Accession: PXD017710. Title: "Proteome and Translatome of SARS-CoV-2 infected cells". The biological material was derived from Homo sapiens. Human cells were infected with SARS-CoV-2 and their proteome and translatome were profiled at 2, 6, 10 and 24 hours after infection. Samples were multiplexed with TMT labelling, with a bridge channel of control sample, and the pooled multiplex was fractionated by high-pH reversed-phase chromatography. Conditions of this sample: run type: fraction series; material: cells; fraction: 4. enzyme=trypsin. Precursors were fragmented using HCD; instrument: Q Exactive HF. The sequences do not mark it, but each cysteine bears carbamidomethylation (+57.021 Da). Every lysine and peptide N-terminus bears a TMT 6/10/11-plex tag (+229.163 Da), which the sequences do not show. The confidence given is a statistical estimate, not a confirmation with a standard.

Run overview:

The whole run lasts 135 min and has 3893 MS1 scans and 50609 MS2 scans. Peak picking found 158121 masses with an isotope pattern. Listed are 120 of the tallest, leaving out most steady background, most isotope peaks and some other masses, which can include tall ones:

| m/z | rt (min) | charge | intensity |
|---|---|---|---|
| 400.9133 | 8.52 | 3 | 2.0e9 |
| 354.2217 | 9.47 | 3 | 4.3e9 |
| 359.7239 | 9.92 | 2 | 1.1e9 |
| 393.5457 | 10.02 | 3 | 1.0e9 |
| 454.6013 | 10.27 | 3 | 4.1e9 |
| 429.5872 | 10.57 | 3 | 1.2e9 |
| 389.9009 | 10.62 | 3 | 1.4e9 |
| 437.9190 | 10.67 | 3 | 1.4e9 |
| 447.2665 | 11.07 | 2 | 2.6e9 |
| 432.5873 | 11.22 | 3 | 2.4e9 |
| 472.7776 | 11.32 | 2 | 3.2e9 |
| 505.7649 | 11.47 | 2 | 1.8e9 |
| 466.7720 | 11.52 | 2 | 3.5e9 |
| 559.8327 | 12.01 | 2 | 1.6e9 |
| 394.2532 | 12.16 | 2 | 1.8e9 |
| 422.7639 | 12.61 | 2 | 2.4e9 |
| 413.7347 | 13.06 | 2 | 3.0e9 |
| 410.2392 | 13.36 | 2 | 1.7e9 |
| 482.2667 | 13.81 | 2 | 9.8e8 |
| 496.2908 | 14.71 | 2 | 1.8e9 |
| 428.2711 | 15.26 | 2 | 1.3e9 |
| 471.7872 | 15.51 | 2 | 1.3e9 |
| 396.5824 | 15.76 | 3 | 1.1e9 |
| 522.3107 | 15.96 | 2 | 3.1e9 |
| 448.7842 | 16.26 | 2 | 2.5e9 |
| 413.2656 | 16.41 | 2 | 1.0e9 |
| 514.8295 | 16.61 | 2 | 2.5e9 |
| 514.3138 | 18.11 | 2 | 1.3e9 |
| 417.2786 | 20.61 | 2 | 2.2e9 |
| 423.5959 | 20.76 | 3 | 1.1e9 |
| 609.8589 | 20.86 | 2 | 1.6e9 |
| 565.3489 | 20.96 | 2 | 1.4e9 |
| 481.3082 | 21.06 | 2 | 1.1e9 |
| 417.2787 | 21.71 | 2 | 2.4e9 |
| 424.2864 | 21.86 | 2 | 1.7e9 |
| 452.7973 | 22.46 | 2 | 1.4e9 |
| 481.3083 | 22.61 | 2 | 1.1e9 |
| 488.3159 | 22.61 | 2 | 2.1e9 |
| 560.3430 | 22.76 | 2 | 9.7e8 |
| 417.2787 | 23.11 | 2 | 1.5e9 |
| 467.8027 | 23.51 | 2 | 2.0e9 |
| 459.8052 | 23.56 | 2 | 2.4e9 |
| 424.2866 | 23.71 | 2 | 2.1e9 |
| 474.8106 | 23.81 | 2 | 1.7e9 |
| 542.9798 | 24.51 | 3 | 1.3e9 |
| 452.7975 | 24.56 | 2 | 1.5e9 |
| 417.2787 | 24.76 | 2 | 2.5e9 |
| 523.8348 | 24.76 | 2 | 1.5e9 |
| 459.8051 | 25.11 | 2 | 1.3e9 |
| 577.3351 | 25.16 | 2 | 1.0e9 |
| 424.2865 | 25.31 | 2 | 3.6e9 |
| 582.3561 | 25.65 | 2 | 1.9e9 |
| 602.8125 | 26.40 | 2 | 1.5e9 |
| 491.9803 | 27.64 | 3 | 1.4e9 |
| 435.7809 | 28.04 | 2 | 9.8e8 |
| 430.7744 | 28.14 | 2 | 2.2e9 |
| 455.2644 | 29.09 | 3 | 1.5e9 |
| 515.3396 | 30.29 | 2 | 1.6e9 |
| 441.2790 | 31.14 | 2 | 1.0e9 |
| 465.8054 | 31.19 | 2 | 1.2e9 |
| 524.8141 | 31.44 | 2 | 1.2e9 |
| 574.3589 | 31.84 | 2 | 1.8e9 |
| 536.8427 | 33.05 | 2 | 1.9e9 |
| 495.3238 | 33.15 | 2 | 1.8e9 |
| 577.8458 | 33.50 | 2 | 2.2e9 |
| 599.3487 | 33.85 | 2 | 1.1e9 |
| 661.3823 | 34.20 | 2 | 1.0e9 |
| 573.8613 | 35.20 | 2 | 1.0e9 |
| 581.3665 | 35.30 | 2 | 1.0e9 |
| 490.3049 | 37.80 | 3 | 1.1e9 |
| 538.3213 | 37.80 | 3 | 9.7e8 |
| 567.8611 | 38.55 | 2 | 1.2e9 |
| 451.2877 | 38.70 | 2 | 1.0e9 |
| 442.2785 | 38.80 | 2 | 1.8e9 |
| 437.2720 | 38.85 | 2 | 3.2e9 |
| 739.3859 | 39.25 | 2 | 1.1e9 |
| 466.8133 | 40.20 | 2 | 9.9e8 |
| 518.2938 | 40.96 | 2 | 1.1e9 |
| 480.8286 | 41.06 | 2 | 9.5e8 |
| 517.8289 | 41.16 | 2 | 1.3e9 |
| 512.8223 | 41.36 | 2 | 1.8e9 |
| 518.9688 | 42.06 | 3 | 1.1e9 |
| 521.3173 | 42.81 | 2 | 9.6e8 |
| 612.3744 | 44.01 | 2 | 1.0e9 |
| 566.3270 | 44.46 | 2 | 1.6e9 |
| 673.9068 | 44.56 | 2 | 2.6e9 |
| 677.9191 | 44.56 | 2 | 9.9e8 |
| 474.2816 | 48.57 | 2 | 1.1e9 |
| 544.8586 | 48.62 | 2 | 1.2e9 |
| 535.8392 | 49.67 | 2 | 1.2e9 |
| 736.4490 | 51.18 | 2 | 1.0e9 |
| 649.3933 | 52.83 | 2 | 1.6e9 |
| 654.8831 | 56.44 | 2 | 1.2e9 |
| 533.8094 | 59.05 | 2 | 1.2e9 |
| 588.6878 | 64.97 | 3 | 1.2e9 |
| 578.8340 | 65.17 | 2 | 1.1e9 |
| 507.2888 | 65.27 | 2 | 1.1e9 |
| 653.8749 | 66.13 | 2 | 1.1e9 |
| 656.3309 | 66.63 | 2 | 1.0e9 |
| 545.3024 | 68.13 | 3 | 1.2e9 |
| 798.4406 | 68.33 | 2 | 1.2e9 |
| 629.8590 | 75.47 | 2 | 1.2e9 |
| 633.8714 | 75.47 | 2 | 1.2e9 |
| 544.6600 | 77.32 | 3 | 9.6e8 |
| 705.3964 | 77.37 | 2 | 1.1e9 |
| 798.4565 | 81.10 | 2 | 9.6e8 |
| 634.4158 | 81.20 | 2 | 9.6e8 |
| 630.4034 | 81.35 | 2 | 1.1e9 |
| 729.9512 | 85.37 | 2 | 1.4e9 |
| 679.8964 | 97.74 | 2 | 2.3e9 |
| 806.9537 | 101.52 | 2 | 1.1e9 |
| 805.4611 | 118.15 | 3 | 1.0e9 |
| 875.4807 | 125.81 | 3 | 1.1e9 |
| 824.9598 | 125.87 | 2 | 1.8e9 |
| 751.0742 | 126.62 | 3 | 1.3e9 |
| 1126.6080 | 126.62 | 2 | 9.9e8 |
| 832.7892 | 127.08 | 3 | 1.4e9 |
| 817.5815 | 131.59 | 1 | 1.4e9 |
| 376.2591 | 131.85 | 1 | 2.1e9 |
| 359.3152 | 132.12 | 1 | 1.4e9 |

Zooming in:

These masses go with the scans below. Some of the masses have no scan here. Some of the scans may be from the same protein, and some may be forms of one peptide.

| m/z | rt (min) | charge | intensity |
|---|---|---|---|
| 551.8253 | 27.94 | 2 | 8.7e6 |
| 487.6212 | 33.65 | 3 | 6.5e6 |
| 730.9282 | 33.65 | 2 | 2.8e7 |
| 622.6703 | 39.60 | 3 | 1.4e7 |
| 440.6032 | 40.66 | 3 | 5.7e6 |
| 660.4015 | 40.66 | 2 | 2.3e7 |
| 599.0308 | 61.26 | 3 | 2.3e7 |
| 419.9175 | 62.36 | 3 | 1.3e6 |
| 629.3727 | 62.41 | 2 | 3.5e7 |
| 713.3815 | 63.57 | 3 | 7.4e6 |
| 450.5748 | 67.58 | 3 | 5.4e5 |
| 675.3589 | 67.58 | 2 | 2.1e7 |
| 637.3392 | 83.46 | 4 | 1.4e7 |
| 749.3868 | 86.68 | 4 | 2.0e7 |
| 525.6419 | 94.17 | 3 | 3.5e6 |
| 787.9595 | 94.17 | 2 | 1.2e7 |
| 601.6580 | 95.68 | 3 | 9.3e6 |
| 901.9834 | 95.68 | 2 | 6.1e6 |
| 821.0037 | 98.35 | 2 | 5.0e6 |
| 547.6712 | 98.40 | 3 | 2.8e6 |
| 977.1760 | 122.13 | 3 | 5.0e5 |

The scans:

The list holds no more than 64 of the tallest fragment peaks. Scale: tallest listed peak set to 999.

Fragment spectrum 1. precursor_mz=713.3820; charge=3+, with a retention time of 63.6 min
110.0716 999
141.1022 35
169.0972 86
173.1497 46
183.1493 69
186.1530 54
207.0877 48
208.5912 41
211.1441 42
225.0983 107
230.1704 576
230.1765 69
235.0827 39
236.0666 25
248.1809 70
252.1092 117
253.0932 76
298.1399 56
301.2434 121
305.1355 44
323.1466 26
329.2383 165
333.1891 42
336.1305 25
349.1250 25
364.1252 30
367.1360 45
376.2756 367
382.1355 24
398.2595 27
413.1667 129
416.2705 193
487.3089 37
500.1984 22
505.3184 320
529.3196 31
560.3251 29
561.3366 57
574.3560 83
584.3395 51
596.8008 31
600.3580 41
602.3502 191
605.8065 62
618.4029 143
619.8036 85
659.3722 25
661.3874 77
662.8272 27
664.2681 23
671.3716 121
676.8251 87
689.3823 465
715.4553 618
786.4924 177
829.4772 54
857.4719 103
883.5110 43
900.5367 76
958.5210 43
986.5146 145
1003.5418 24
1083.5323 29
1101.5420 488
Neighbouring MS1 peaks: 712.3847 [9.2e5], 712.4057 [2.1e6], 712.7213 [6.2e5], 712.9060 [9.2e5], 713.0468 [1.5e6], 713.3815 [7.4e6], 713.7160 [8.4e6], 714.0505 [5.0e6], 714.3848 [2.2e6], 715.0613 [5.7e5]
Explained peaks:
376.2756 → y(1)+ +K
505.3184 → y(2)+ +E
618.4029 → y(3)+ +I
715.4553 → y(4)+ +P
786.4924 → y(5)+ +A
900.5367 → y(6)+ +N
329.2383 → b(1)+ +V
416.2705 → b(2)+ +S
602.3502 → b(3)+ +W
689.3823 → b(4)+ +S
857.4719 → b(6)+ +PA
986.5146 → b(7)+ +E
1101.5420 → b(8)+ +D
619.8036 → b(9)++ +H
676.8251 → b(10)++ +N
487.3089 → y(2)-H2O+
883.5110 → y(6)-NH3+
398.2595 → b(2)-H2O+
584.3395 → b(3)-H2O+
671.3716 → b(4)-H2O+
1083.5323 → b(8)-H2O+
301.2434 → a(1)+
574.3560 → a(3)+
661.3874 → a(4)+
829.4772 → a(6)+
958.5210 → a(7)+
141.1022 → int(PA-CO)
169.0972 → int(PA)
183.1493 → int(PI-CO)
211.1441 → int(PI)
225.0983 → int(DH-CO)
252.1092 → int(HN)
253.0932 → int(DH)
298.1399 → int(PAE)
323.1466 → int(HNA)
364.1252 → int(EDH-H2O)
367.1360 → int(DHN)
382.1355 → int(EDH)
413.1667 → int(PAED)
664.2681 → int(PAEDHN)
110.0716 → immonium H
230.1704 → whole tag
Best match: VSWSPAEDHNAPIEK - 99%
Protein: Neural cell adhesion molecule L1 (L1CAM, P32004)

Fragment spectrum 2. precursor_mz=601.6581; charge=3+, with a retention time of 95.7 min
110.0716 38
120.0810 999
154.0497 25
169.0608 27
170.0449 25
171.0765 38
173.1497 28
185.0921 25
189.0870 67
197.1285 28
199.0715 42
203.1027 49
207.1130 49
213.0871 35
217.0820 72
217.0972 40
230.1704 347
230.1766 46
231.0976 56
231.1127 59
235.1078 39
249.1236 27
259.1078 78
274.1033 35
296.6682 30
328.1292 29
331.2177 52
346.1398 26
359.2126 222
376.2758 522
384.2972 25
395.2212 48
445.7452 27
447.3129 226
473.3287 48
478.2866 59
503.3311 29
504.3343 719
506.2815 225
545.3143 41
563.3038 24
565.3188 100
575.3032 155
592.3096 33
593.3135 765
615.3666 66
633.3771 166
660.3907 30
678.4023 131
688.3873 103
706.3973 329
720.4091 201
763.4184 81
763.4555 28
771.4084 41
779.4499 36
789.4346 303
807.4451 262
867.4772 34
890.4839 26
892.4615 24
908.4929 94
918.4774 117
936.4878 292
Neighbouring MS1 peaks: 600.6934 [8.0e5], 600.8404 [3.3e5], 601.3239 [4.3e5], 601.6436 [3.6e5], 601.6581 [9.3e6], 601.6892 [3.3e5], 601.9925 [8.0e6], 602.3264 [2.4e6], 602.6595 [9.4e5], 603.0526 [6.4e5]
Explained peaks:
376.2758 → y(1)+ +K
447.3129 → y(2)+ +A
504.3343 → y(3)+ +G
633.3771 → y(4)+ +E
720.4091 → y(5)+ +S
867.4772 → y(6)+ +F
359.2126 → b(1)+ +E
506.2815 → b(2)+ +F
593.3135 → b(3)+ +S
706.3973 → b(4)+ +I
807.4451 → b(5)+ +T
936.4878 → b(6)+ +E
615.3666 → y(4)-H2O+
575.3032 → b(3)-H2O+
688.3873 → b(4)-H2O+
789.4346 → b(5)-H2O+
918.4774 → b(6)-H2O+
331.2177 → a(1)+
478.2866 → a(2)+
565.3188 → a(3)+
678.4023 → a(4)+
779.4499 → a(5)+
908.4929 → a(6)+
189.0870 → int(SE-CO)
199.0715 → int(SE-H2O)
203.1027 → int(TE-CO)
207.1130 → int(FS-CO)
213.0871 → int(TE-H2O)
217.0820 → int(SE)
217.0972 → int(FS-H2O)
231.0976 → int(TE)
235.1078 → int(FS)
274.1033 → int(SEG)
120.0810 → immonium F
230.1704 → whole tag
Best match: EFSITEFSEGAK - 99%
Protein: m-AAA protease-interacting protein 1, mitochondrial (MAIP1, Q8WWC4)

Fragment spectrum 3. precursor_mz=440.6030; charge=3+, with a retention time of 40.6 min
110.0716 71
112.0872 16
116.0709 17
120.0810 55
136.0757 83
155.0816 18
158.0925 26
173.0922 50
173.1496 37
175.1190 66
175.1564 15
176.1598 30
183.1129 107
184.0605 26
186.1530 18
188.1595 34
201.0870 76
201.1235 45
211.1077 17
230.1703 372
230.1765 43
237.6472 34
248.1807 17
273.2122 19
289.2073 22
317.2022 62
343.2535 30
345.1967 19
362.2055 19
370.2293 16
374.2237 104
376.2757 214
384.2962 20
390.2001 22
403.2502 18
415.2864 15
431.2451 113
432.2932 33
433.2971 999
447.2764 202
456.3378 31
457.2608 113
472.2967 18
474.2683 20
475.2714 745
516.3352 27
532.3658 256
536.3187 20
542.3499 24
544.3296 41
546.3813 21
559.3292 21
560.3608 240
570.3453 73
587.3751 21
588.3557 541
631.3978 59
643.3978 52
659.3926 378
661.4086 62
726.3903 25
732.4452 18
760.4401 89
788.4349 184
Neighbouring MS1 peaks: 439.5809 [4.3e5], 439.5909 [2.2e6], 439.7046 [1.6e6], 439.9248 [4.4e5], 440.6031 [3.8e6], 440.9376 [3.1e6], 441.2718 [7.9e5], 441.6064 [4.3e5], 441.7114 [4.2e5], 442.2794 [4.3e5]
Explained peaks:
376.2757 → y(1)+ +K
433.2971 → y(2)+ +G
532.3658 → y(3)+ +V
661.4086 → y(4)+ +E
732.4452 → y(5)+ +A
317.2022 → b(1)+ +S
374.2237 → b(2)+ +G
475.2714 → b(3)+ +T
588.3557 → b(4)+ +I
659.3926 → b(5)+ +A
788.4349 → b(6)+ +E
415.2864 → y(2)-H2O+
643.3978 → y(4)-H2O+
457.2608 → b(3)-H2O+
570.3453 → b(4)-H2O+
289.2073 → a(1)+
447.2764 → a(3)+
560.3608 → a(4)+
631.3978 → a(5)+
760.4401 → a(6)+
173.0922 → int(AE-CO)
201.0870 → int(AE)
230.1703 → whole tag
Best match: SGTIAEVGK - 99%
Protein: Glycogen debranching enzyme (AGL, P35573)

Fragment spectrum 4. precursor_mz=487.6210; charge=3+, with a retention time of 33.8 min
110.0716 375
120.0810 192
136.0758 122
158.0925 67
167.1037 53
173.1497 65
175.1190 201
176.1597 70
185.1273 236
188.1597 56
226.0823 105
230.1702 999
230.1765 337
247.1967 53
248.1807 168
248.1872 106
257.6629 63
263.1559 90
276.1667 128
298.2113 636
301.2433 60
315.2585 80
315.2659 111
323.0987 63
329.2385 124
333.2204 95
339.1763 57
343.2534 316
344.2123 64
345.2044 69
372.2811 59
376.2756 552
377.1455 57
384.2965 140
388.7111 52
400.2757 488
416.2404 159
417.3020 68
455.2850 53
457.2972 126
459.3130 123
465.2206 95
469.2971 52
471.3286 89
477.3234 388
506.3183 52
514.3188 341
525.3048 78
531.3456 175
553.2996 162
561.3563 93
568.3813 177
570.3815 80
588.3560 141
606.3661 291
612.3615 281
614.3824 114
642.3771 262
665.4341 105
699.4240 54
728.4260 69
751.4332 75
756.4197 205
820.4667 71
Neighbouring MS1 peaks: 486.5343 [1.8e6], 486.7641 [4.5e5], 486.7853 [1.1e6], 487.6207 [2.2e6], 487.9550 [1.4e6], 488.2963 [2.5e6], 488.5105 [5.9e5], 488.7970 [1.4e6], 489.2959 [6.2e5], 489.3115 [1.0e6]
Explained peaks:
376.2756 → y(1)+ +K
477.3234 → y(2)+ +T
606.3661 → y(3)+ +E
343.2534 → b(1)+ +L
400.2757 → b(2)+ +G
514.3188 → b(3)+ +N
642.3771 → b(4)+ +Q
756.4197 → b(5)+ +N
459.3130 → y(2)-H2O+
588.3560 → y(3)-H2O+
344.2123 → y(4)-H2O++
315.2585 → a(1)+
372.2811 → a(2)+
614.3824 → a(4)+
728.4260 → a(5)+
230.1702 → whole tag
Best match: LGNQNVETK - 99%
Protein: m-AAA protease-interacting protein 1, mitochondrial (MAIP1, Q8WWC4)

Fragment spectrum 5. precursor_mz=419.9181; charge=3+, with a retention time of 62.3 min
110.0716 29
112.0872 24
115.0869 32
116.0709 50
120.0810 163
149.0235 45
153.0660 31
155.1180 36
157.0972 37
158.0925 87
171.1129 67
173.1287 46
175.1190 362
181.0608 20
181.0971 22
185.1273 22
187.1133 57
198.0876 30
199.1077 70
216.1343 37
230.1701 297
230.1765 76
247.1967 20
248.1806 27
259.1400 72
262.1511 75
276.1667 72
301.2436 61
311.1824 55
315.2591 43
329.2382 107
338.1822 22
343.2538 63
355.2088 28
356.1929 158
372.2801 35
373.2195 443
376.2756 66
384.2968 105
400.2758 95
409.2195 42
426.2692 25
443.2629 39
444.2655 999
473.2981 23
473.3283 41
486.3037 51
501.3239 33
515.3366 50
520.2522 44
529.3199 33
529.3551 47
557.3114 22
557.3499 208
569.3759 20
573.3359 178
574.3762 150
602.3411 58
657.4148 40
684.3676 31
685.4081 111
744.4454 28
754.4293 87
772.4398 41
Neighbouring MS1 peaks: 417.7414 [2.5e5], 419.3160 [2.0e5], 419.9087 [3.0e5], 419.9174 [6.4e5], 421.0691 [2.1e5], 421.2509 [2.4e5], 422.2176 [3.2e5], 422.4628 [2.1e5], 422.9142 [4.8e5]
Explained peaks:
175.1190 → y(1)+ +R
276.1667 → y(2)+ +T
373.2195 → y(3)+ +P
187.1133 → y(3)++
486.3037 → y(4)+ +L
573.3359 → y(5)+ +S
329.2382 → b(1)+ +V
444.2655 → b(2)+ +D
557.3499 → b(3)+ +L
685.4081 → b(4)+ +Q
772.4398 → b(5)+ +S
158.0925 → y(1)-NH3+
259.1400 → y(2)-NH3+
355.2088 → y(3)-H2O+
356.1929 → y(3)-NH3+
684.3676 → y(6)-NH3+
754.4293 → b(5)-H2O+
301.2436 → a(1)+
529.3551 → a(3)+
657.4148 → a(4)+
744.4454 → a(5)+
171.1129 → int(PT-CO)
181.0971 → int(PT-H2O)
199.1077 → int(PT)
112.0872 → immonium R-NH3
230.1701 → whole tag
Best match: VDLQSLPTR - 99%
Protein: Protein dpy-30 homolog (DPY30, Q9C005)

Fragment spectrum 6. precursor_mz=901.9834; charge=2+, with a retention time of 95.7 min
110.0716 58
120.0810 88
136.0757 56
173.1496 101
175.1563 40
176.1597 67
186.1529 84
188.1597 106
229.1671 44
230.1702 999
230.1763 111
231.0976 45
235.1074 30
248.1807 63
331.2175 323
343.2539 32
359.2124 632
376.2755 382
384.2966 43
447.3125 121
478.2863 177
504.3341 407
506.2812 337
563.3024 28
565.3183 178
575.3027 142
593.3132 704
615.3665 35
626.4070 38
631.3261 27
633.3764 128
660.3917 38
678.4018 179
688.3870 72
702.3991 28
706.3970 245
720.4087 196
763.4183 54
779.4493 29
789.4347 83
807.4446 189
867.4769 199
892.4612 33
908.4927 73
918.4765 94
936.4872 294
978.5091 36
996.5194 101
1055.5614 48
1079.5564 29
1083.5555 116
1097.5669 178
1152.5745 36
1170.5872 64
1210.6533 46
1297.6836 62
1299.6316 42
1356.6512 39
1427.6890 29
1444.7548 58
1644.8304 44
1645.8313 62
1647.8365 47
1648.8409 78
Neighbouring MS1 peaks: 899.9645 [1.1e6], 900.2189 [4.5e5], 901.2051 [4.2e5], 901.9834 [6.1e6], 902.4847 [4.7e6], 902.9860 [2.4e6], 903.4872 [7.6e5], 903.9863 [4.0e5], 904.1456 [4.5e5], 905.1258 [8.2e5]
Same neutral mass as scan 2, at another charge and at about the same time. The peaks in common include scan 2's b(5)+, b(6)+, y(1)+, y(2)+, y(3)+, y(4)+, y(5)+ and y(6)+.
Explained peaks:
376.2755 → y(1)+ +K
447.3125 → y(2)+ +A
504.3341 → y(3)+ +G
633.3764 → y(4)+ +E
720.4087 → y(5)+ +S
867.4769 → y(6)+ +F
996.5194 → y(7)+ +E
1097.5669 → y(8)+ +T
1210.6533 → y(9)+ +I
1297.6836 → y(10)+ +S
1444.7548 → y(11)+ +F
359.2124 → b(1)+ +E
506.2812 → b(2)+ +F
593.3132 → b(3)+ +S
706.3970 → b(4)+ +I
807.4446 → b(5)+ +T
936.4872 → b(6)+ +E
1083.5555 → b(7)+ +F
1170.5872 → b(8)+ +S
1299.6316 → b(9)+ +E
1356.6512 → b(10)+ +G
1427.6890 → b(11)+ +A
615.3665 → y(4)-H2O+
702.3991 → y(5)-H2O+
978.5091 → y(7)-H2O+
1079.5564 → y(8)-H2O+
575.3027 → b(3)-H2O+
688.3870 → b(4)-H2O+
789.4347 → b(5)-H2O+
918.4765 → b(6)-H2O+
1152.5745 → b(8)-H2O+
331.2175 → a(1)+
478.2863 → a(2)+
565.3183 → a(3)+
678.4018 → a(4)+
779.4493 → a(5)+
908.4927 → a(6)+
1055.5614 → a(7)+
231.0976 → int(TE)
235.1074 → int(FS)
120.0810 → immonium F
230.1702 → whole tag
Best match: EFSITEFSEGAK - 99%
Protein: m-AAA protease-interacting protein 1, mitochondrial (MAIP1, Q8WWC4)

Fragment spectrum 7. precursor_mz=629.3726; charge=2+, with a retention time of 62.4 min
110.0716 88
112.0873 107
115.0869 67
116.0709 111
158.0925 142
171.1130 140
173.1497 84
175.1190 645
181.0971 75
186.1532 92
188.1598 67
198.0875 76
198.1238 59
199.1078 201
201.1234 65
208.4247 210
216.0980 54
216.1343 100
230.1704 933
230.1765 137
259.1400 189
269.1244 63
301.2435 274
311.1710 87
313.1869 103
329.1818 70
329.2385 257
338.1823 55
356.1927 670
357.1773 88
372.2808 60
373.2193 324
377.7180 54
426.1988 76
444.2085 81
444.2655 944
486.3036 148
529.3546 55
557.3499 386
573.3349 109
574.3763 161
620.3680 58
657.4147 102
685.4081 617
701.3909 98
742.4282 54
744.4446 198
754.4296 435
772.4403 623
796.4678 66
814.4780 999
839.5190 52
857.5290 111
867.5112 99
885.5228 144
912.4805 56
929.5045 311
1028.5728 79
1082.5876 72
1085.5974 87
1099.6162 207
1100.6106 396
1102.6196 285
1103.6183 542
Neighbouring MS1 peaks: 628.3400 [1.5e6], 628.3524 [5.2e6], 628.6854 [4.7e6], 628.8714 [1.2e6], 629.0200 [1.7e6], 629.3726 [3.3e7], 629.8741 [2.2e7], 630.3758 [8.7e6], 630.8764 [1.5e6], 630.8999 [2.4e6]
The same neutral mass as scan 5, in a different charge state and at about the same time. The peaks in common include that scan's b(2)+, b(3)+, b(4)+, b(5)+, y(1)+, y(3)+, y(4)+ and y(5)+.
Explained peaks:
175.1190 → y(1)+ +R
373.2193 → y(3)+ +PT
486.3036 → y(4)+ +L
573.3349 → y(5)+ +S
701.3909 → y(6)+ +Q
814.4780 → y(7)+ +L
929.5045 → y(8)+ +D
329.2385 → b(1)+ +V
444.2655 → b(2)+ +D
557.3499 → b(3)+ +L
685.4081 → b(4)+ +Q
772.4403 → b(5)+ +S
885.5228 → b(6)+ +L
158.0925 → y(1)-NH3+
259.1400 → y(2)-NH3+
356.1927 → y(3)-NH3+
796.4678 → y(7)-H2O+
912.4805 → y(8)-NH3+
754.4296 → b(5)-H2O+
867.5112 → b(6)-H2O+
301.2435 → a(1)+
529.3546 → a(3)+
657.4147 → a(4)+
744.4446 → a(5)+
857.5290 → a(6)+
620.3680 → parent-H2O++
171.1130 → int(PT-CO)
181.0971 → int(PT-H2O)
198.0875 → int(QS-H2O)
199.1078 → int(PT)
201.1234 → int(SL)
216.0980 → int(QS)
311.1710 → int(LQS-H2O)
329.1818 → int(LQS)
357.1773 → int(DLQ)
444.2085 → int(DLQS)
112.0873 → immonium R-NH3
230.1704 → whole tag
Best match: VDLQSLPTR - 99%
Protein: Protein dpy-30 homolog (DPY30, Q9C005)

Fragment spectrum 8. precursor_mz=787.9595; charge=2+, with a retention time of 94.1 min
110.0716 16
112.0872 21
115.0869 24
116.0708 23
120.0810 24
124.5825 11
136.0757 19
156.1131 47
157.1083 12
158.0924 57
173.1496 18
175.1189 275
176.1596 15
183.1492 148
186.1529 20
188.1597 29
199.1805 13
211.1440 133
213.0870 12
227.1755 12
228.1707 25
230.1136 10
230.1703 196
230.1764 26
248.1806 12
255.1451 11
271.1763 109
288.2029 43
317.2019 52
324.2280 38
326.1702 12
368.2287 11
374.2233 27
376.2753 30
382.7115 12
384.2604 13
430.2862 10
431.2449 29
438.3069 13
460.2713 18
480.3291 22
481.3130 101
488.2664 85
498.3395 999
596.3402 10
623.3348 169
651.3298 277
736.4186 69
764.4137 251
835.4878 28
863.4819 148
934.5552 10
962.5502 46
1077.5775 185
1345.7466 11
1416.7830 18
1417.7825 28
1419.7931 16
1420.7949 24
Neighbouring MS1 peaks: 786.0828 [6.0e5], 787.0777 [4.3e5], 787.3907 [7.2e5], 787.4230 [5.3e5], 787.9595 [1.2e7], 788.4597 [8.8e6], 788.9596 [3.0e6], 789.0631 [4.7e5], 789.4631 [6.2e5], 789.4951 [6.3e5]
Explained peaks:
175.1189 → y(1)+ +R
288.2029 → y(2)+ +L
498.3395 → y(4)+ +PI
317.2019 → b(1)+ +S
374.2233 → b(2)+ +G
431.2449 → b(3)+ +G
488.2664 → b(4)+ +G
651.3298 → b(5)+ +Y
764.4137 → b(6)+ +I
863.4819 → b(7)+ +V
962.5502 → b(8)+ +V
1077.5775 → b(9)+ +D
157.1083 → y(1)-H2O+
158.0924 → y(1)-NH3+
271.1763 → y(2)-NH3+
384.2604 → y(3)-NH3+
480.3291 → y(4)-H2O+
481.3130 → y(4)-NH3+
596.3402 → y(5)-NH3+
460.2713 → a(4)+
623.3348 → a(5)+
736.4186 → a(6)+
835.4878 → a(7)+
934.5552 → a(8)+
183.1492 → int(PI-CO)
199.1805 → int(IL-CO)
211.1440 → int(PI)
213.0870 → int(DP)
227.1755 → int(IL)
324.2280 → int(PIL)
326.1702 → int(DPI)
112.0872 → immonium R-NH3
136.0757 → immonium Y
230.1703 → whole tag
Best match: SGGGYIVVDPILR - 99%
Protein: Glycogen debranching enzyme (AGL, P35573)

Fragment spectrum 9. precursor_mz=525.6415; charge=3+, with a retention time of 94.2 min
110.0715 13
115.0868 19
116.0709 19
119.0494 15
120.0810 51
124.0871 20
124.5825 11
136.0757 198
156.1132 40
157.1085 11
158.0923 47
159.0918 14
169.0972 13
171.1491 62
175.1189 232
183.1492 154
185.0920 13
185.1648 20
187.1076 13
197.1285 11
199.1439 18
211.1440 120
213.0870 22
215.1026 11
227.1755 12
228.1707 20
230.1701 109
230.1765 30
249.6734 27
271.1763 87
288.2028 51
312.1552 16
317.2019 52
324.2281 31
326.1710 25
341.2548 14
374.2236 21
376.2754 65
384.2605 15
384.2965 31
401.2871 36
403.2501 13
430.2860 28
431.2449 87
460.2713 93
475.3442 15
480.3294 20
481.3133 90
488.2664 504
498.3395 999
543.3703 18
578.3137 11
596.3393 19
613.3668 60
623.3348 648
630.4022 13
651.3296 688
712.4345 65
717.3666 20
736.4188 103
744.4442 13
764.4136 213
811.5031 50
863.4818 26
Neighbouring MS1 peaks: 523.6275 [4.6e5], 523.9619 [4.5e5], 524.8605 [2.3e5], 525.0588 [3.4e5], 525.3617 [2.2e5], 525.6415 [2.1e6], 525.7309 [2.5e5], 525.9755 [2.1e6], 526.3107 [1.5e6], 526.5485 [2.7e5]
The same neutral mass as scan 8, in a different charge state and at about the same time. Recurring here: scan 8's b(3)+, b(4)+, b(5)+, b(6)+, b(7)+, y(1)+, y(2)+ and y(4)+.
Explained peaks:
175.1189 → y(1)+ +R
288.2028 → y(2)+ +L
401.2871 → y(3)+ +I
498.3395 → y(4)+ +P
249.6734 → y(4)++
613.3668 → y(5)+ +D
712.4345 → y(6)+ +V
811.5031 → y(7)+ +V
317.2019 → b(1)+ +S
374.2236 → b(2)+ +G
431.2449 → b(3)+ +G
488.2664 → b(4)+ +G
651.3296 → b(5)+ +Y
764.4136 → b(6)+ +I
863.4818 → b(7)+ +V
157.1085 → y(1)-H2O+
158.0923 → y(1)-NH3+
271.1763 → y(2)-NH3+
384.2605 → y(3)-NH3+
480.3294 → y(4)-H2O+
481.3133 → y(4)-NH3+
596.3393 → y(5)-NH3+
403.2501 → a(3)+
460.2713 → a(4)+
623.3348 → a(5)+
736.4188 → a(6)+
171.1491 → int(VV-CO)
183.1492 → int(PI-CO)
185.0920 → int(DP-CO)
187.1076 → int(VD-CO)
199.1439 → int(VV)
211.1440 → int(PI)
213.0870 → int(DP)
215.1026 → int(VD)
227.1755 → int(IL)
312.1552 → int(VDP)
324.2281 → int(PIL)
326.1710 → int(DPI)
136.0757 → immonium Y
230.1701 → whole tag
Best match: SGGGYIVVDPILR - 99%
Protein: Glycogen debranching enzyme (AGL, P35573)

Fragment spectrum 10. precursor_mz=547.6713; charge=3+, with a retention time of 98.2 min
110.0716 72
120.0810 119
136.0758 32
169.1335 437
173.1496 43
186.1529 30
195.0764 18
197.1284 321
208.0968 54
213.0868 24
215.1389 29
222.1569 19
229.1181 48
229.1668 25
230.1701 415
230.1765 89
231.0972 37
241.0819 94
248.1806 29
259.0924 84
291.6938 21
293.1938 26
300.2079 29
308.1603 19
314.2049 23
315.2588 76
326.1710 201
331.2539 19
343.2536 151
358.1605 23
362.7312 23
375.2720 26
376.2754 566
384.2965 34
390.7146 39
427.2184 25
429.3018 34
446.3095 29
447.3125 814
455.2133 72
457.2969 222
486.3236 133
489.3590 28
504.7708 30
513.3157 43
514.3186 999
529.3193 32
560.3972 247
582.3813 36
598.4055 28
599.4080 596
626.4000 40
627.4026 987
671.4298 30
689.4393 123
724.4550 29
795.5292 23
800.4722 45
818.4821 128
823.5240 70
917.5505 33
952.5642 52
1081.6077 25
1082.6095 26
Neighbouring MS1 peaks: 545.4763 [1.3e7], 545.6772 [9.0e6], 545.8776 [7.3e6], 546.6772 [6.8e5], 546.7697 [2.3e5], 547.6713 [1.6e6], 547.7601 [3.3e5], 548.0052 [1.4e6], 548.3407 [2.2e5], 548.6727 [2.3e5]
Explained peaks:
376.2754 → y(1)+ +K
447.3125 → y(2)+ +A
560.3972 → y(3)+ +L
689.4393 → y(4)+ +E
818.4821 → y(5)+ +E
917.5505 → y(6)+ +V
343.2536 → b(1)+ +I
457.2969 → b(2)+ +N
514.3186 → b(3)+ +G
627.4026 → b(4)+ +I
724.4550 → b(5)+ +P
823.5240 → b(6)+ +V
952.5642 → b(7)+ +E
1081.6077 → b(8)+ +E
671.4298 → y(4)-H2O+
800.4722 → y(5)-H2O+
315.2588 → a(1)+
429.3018 → a(2)+
486.3236 → a(3)+
599.4080 → a(4)+
795.5292 → a(6)+
169.1335 → int(PV-CO)
197.1284 → int(PV)
229.1181 → int(VE)
231.0972 → int(EE-CO)
241.0819 → int(EE-H2O)
259.0924 → int(EE)
308.1603 → int(PVE-H2O)
326.1710 → int(PVE)
358.1605 → int(VEE)
455.2133 → int(PVEE)
230.1701 → whole tag
1082.6095 → b(8)+ isotope
Best match: INGIPVEELAK - 99%
Protein: Neural cell adhesion molecule L1 (L1CAM, P32004)

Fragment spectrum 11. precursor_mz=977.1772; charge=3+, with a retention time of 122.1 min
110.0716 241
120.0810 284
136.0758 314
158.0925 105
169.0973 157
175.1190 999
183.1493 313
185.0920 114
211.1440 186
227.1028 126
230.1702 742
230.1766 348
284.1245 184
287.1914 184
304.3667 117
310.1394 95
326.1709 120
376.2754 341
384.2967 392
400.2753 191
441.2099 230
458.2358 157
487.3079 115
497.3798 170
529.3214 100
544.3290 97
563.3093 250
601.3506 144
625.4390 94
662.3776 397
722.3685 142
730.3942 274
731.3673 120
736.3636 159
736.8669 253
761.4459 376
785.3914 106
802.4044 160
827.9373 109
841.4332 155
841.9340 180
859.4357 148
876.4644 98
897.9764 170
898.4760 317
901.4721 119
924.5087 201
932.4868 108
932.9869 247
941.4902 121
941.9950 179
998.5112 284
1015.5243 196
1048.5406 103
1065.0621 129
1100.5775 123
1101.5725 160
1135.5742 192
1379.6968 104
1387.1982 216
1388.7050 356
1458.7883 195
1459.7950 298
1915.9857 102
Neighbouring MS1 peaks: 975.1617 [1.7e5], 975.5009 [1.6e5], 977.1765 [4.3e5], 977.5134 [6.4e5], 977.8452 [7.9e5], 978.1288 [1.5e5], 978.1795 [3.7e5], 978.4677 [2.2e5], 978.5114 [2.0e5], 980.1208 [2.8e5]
Explained peaks:
175.1190 → y(1)+ +R
458.2358 → y(4)+ +PAD
731.3673 → y(7)+ +SVS
802.4044 → y(8)+ +A
901.4721 → y(9)+ +V
1048.5406 → y(10)+ +F
1135.5742 → y(11)+ +S
1458.7883 → y(14)+ +PLL
287.1914 → b(1)+ +G
400.2753 → b(2)+ +L
487.3079 → b(3)+ +S
544.3290 → b(4)+ +G
601.3506 → b(5)+ +G
730.3942 → b(6)+ +E
859.4357 → b(7)+ +E
736.3636 → b(12)++
841.4332 → b(14)++ +PL
897.9764 → b(15)++ +L
941.4902 → b(16)++ +S
158.0925 → y(1)-NH3+
441.2099 → y(4)-NH3+
998.5112 → b(8)-NH3+
932.4868 → b(16)-H2O++
169.0973 → int(PA)
183.1493 → int(PL-CO)
185.0920 → int(SP)
211.1440 → int(PL)
227.1028 → int(PE)
284.1245 → int(PAD)
120.0810 → immonium F
230.1702 → whole tag
736.8669 → b(12)++ isotope
841.9340 → b(14)++ isotope
898.4760 → b(15)++ isotope
941.9950 → b(16)++ isotope
1459.7950 → y(14)+ isotope
Best match: GLSGGEERPETEPLLSFVASVSPADR - 99%
Protein: Speckle targeted PIP5K1A-regulated poly(A) polymerase (TUT1, Q9H6E5)

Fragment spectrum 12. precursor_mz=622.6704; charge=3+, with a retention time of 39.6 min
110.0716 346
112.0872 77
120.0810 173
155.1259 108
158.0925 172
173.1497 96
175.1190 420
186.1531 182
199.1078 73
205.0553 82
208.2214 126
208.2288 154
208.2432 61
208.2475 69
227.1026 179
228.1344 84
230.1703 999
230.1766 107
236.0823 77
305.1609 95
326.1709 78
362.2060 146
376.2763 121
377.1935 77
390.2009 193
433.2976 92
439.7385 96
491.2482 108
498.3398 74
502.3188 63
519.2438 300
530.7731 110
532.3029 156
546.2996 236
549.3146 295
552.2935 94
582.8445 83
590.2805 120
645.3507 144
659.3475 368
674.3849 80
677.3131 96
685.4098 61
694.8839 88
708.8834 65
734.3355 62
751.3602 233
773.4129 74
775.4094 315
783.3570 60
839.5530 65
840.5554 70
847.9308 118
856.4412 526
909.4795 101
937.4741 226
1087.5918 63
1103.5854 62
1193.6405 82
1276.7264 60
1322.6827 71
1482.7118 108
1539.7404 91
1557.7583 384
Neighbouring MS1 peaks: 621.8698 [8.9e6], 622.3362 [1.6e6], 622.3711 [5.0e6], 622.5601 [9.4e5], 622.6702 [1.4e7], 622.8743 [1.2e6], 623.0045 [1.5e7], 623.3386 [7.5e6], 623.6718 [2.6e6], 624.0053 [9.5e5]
Explained peaks:
175.1190 → y(1)+ +R
549.3146 → y(4)+ +VQF
775.4094 → y(6)+ +PE
1276.7264 → y(9)+ +SGK
674.3849 → y(10)++ +A
390.2009 → b(1)+ +C
519.2438 → b(2)+ +E
590.2805 → b(3)+ +A
677.3131 → b(4)+ +S
734.3355 → b(5)+ +G
546.2996 → b(6)++ +K
659.3475 → b(8)++ +PE
708.8834 → b(9)++ +V
158.0925 → y(1)-NH3+
305.1609 → y(2)-NH3+
362.2060 → a(1)+
491.2482 → a(2)+
326.1709 → int(PEV)
502.3188 → int(SGK)
112.0872 → immonium R-NH3
120.0810 → immonium F
230.1703 → whole tag
Best match: CEASGKPEVQFR - 99%
Protein: Neural cell adhesion molecule L1 (L1CAM, P32004)

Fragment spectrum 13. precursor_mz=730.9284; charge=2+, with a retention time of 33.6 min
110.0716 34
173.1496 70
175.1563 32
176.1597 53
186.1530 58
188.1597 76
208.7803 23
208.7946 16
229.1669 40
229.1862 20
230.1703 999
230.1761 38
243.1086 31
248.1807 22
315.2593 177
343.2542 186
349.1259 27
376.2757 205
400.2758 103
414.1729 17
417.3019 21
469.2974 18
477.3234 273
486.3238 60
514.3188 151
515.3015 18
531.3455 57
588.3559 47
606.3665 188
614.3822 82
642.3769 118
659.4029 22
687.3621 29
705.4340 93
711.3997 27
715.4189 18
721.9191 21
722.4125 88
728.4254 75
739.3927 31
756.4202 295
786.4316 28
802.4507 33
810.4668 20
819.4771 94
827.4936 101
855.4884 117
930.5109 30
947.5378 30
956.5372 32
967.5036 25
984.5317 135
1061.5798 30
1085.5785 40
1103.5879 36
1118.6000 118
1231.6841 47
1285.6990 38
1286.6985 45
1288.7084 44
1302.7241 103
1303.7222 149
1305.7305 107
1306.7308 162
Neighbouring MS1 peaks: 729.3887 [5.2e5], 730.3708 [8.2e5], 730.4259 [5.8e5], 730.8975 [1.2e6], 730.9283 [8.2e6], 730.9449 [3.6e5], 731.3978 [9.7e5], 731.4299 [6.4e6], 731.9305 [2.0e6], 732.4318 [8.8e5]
Same neutral mass as scan 4, at another charge and at about the same time. Recurring here: scan 4's b(1)+, b(2)+, b(3)+, b(4)+, b(5)+, y(1)+, y(2)+ and y(3)+.
Explained peaks:
376.2757 → y(1)+ +K
477.3234 → y(2)+ +T
606.3665 → y(3)+ +E
705.4340 → y(4)+ +V
819.4771 → y(5)+ +N
947.5378 → y(6)+ +Q
1061.5798 → y(7)+ +N
1118.6000 → y(8)+ +G
343.2542 → b(1)+ +L
400.2758 → b(2)+ +G
514.3188 → b(3)+ +N
642.3769 → b(4)+ +Q
756.4202 → b(5)+ +N
855.4884 → b(6)+ +V
984.5317 → b(7)+ +E
1085.5785 → b(8)+ +T
588.3559 → y(3)-H2O+
802.4507 → y(5)-NH3+
930.5109 → y(6)-NH3+
739.3927 → b(5)-NH3+
967.5036 → b(7)-NH3+
315.2593 → a(1)+
486.3238 → a(3)+
614.3822 → a(4)+
728.4254 → a(5)+
827.4936 → a(6)+
956.5372 → a(7)+
721.9191 → parent-H2O++
722.4125 → parent-NH3++
243.1086 → int(NQ)
414.1729 → int(GNQN)
230.1703 → whole tag
Best match: LGNQNVETK - 99%
Protein: m-AAA protease-interacting protein 1, mitochondrial (MAIP1, Q8WWC4)

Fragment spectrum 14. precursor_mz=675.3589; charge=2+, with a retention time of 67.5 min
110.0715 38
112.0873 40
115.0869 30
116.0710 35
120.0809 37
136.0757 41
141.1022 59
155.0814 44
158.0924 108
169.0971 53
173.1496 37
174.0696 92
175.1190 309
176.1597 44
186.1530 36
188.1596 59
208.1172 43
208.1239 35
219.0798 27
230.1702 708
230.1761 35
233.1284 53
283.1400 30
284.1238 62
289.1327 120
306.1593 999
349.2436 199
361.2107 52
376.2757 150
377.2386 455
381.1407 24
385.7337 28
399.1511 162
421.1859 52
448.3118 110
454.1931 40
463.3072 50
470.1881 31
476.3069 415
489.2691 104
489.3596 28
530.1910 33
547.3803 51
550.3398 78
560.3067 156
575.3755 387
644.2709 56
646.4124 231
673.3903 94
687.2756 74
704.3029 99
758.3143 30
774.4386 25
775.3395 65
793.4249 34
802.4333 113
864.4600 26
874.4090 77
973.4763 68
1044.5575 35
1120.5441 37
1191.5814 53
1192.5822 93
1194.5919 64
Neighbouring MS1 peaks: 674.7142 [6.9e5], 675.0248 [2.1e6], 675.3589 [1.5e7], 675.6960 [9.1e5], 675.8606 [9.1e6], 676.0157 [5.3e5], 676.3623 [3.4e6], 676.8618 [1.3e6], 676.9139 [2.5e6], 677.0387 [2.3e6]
Explained peaks:
175.1190 → y(1)+ +R
306.1593 → y(2)+ +M
421.1859 → y(3)+ +D
704.3029 → y(6)+ +PGE
775.3395 → y(7)+ +A
874.4090 → y(8)+ +V
973.4763 → y(9)+ +V
377.2386 → b(1)+ +F
476.3069 → b(2)+ +V
575.3755 → b(3)+ +V
646.4124 → b(4)+ +A
1044.5575 → b(8)+
158.0924 → y(1)-NH3+
289.1327 → y(2)-NH3+
687.2756 → y(6)-NH3+
758.3143 → y(7)-NH3+
349.2436 → a(1)+
448.3118 → a(2)+
547.3803 → a(3)+
141.1022 → int(AP-CO)
155.0814 → int(PG)
169.0971 → int(AP)
284.1238 → int(PGE)
399.1511 → int(PGED)
530.1910 → int(PGEDM)
112.0873 → immonium R-NH3
120.0809 → immonium F
230.1702 → whole tag
Best match: FVVAPGEDMR - 99%
Protein: Thiol S-methyltransferase TMT1B (TMT1B, Q6UX53)

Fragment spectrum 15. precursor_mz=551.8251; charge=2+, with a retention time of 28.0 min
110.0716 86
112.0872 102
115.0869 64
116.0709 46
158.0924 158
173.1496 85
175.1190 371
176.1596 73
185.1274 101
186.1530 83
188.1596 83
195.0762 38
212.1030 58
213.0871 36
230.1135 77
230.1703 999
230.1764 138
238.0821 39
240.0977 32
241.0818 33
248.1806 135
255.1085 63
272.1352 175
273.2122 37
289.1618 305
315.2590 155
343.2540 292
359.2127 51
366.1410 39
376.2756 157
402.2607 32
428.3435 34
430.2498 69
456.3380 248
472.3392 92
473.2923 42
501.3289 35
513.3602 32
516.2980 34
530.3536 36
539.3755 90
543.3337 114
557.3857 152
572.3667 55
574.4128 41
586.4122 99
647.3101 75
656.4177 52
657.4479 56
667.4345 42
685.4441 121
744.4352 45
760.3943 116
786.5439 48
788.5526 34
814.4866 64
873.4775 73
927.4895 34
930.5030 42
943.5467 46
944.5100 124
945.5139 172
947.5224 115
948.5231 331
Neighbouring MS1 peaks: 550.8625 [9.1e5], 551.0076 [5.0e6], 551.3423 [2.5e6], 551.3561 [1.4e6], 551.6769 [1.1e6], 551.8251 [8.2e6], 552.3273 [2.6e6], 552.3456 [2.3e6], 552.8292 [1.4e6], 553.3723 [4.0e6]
Explained peaks:
175.1190 → y(1)+ +R
289.1618 → y(2)+ +N
647.3101 → y(5)+ +TQE
760.3943 → y(6)+ +L
343.2540 → b(1)+ +L
456.3380 → b(2)+ +L
557.3857 → b(3)+ +T
685.4441 → b(4)+ +Q
814.4866 → b(5)+ +E
158.0924 → y(1)-NH3+
272.1352 → y(2)-NH3+
539.3755 → b(3)-H2O+
667.4345 → b(4)-H2O+
315.2590 → a(1)+
428.3435 → a(2)+
657.4479 → a(4)+
112.0872 → immonium R-NH3
230.1703 → whole tag
Best match: LLTQENR - 99%
Protein: Glycogen debranching enzyme (AGL, P35573)

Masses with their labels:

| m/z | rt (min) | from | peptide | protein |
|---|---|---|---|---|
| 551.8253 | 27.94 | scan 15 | LLTQENR | AGL |
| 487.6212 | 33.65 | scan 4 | LGNQNVETK | MAIP1 |
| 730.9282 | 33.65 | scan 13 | LGNQNVETK | MAIP1 |
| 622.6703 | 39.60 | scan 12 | CEASGKPEVQFR | L1CAM |
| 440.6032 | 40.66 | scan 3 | SGTIAEVGK | AGL |
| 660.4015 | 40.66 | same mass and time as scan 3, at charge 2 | SGTIAEVGK | AGL |
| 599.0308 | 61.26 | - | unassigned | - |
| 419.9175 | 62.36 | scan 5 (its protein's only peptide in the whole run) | VDLQSLPTR | DPY30 (rests on one peptide) |
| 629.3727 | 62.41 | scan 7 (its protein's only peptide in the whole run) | VDLQSLPTR | DPY30 (rests on one peptide) |
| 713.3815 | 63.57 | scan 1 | VSWSPAEDHNAPIEK | L1CAM |
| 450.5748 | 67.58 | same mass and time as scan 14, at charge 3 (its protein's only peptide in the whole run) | FVVAPGEDMR | TMT1B (rests on one peptide) |
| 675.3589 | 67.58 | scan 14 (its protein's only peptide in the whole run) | FVVAPGEDMR | TMT1B (rests on one peptide) |
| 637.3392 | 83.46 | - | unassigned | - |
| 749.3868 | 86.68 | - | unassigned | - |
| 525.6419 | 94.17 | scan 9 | SGGGYIVVDPILR | AGL |
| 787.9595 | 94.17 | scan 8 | SGGGYIVVDPILR | AGL |
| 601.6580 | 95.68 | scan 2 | EFSITEFSEGAK | MAIP1 |
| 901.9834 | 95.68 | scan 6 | EFSITEFSEGAK | MAIP1 |
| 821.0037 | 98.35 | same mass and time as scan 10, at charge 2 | INGIPVEELAK | L1CAM |
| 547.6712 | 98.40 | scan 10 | INGIPVEELAK | L1CAM |
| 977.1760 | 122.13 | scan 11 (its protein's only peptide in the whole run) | GLSGGEERPETEPLLSFVASVSPADR | TUT1 (rests on one peptide) |

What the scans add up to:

- Scans 1, 10 and 12: 3 peptides of Neural cell adhesion molecule L1 (L1CAM, P32004). These scans cover residues 57-68, 368-378 and 633-647 of its 1257 residues.
- Scans 2, 4, 6 and 13: 2 peptides of m-AAA protease-interacting protein 1, mitochondrial (MAIP1, Q8WWC4). These scans cover residues 138-149 and 250-258 of its 291 residues.
- Scans 3, 8, 9 and 15: 3 peptides of Glycogen debranching enzyme (AGL, P35573). These scans cover residues 102-114, 316-322 and 978-986 of its 1532 residues.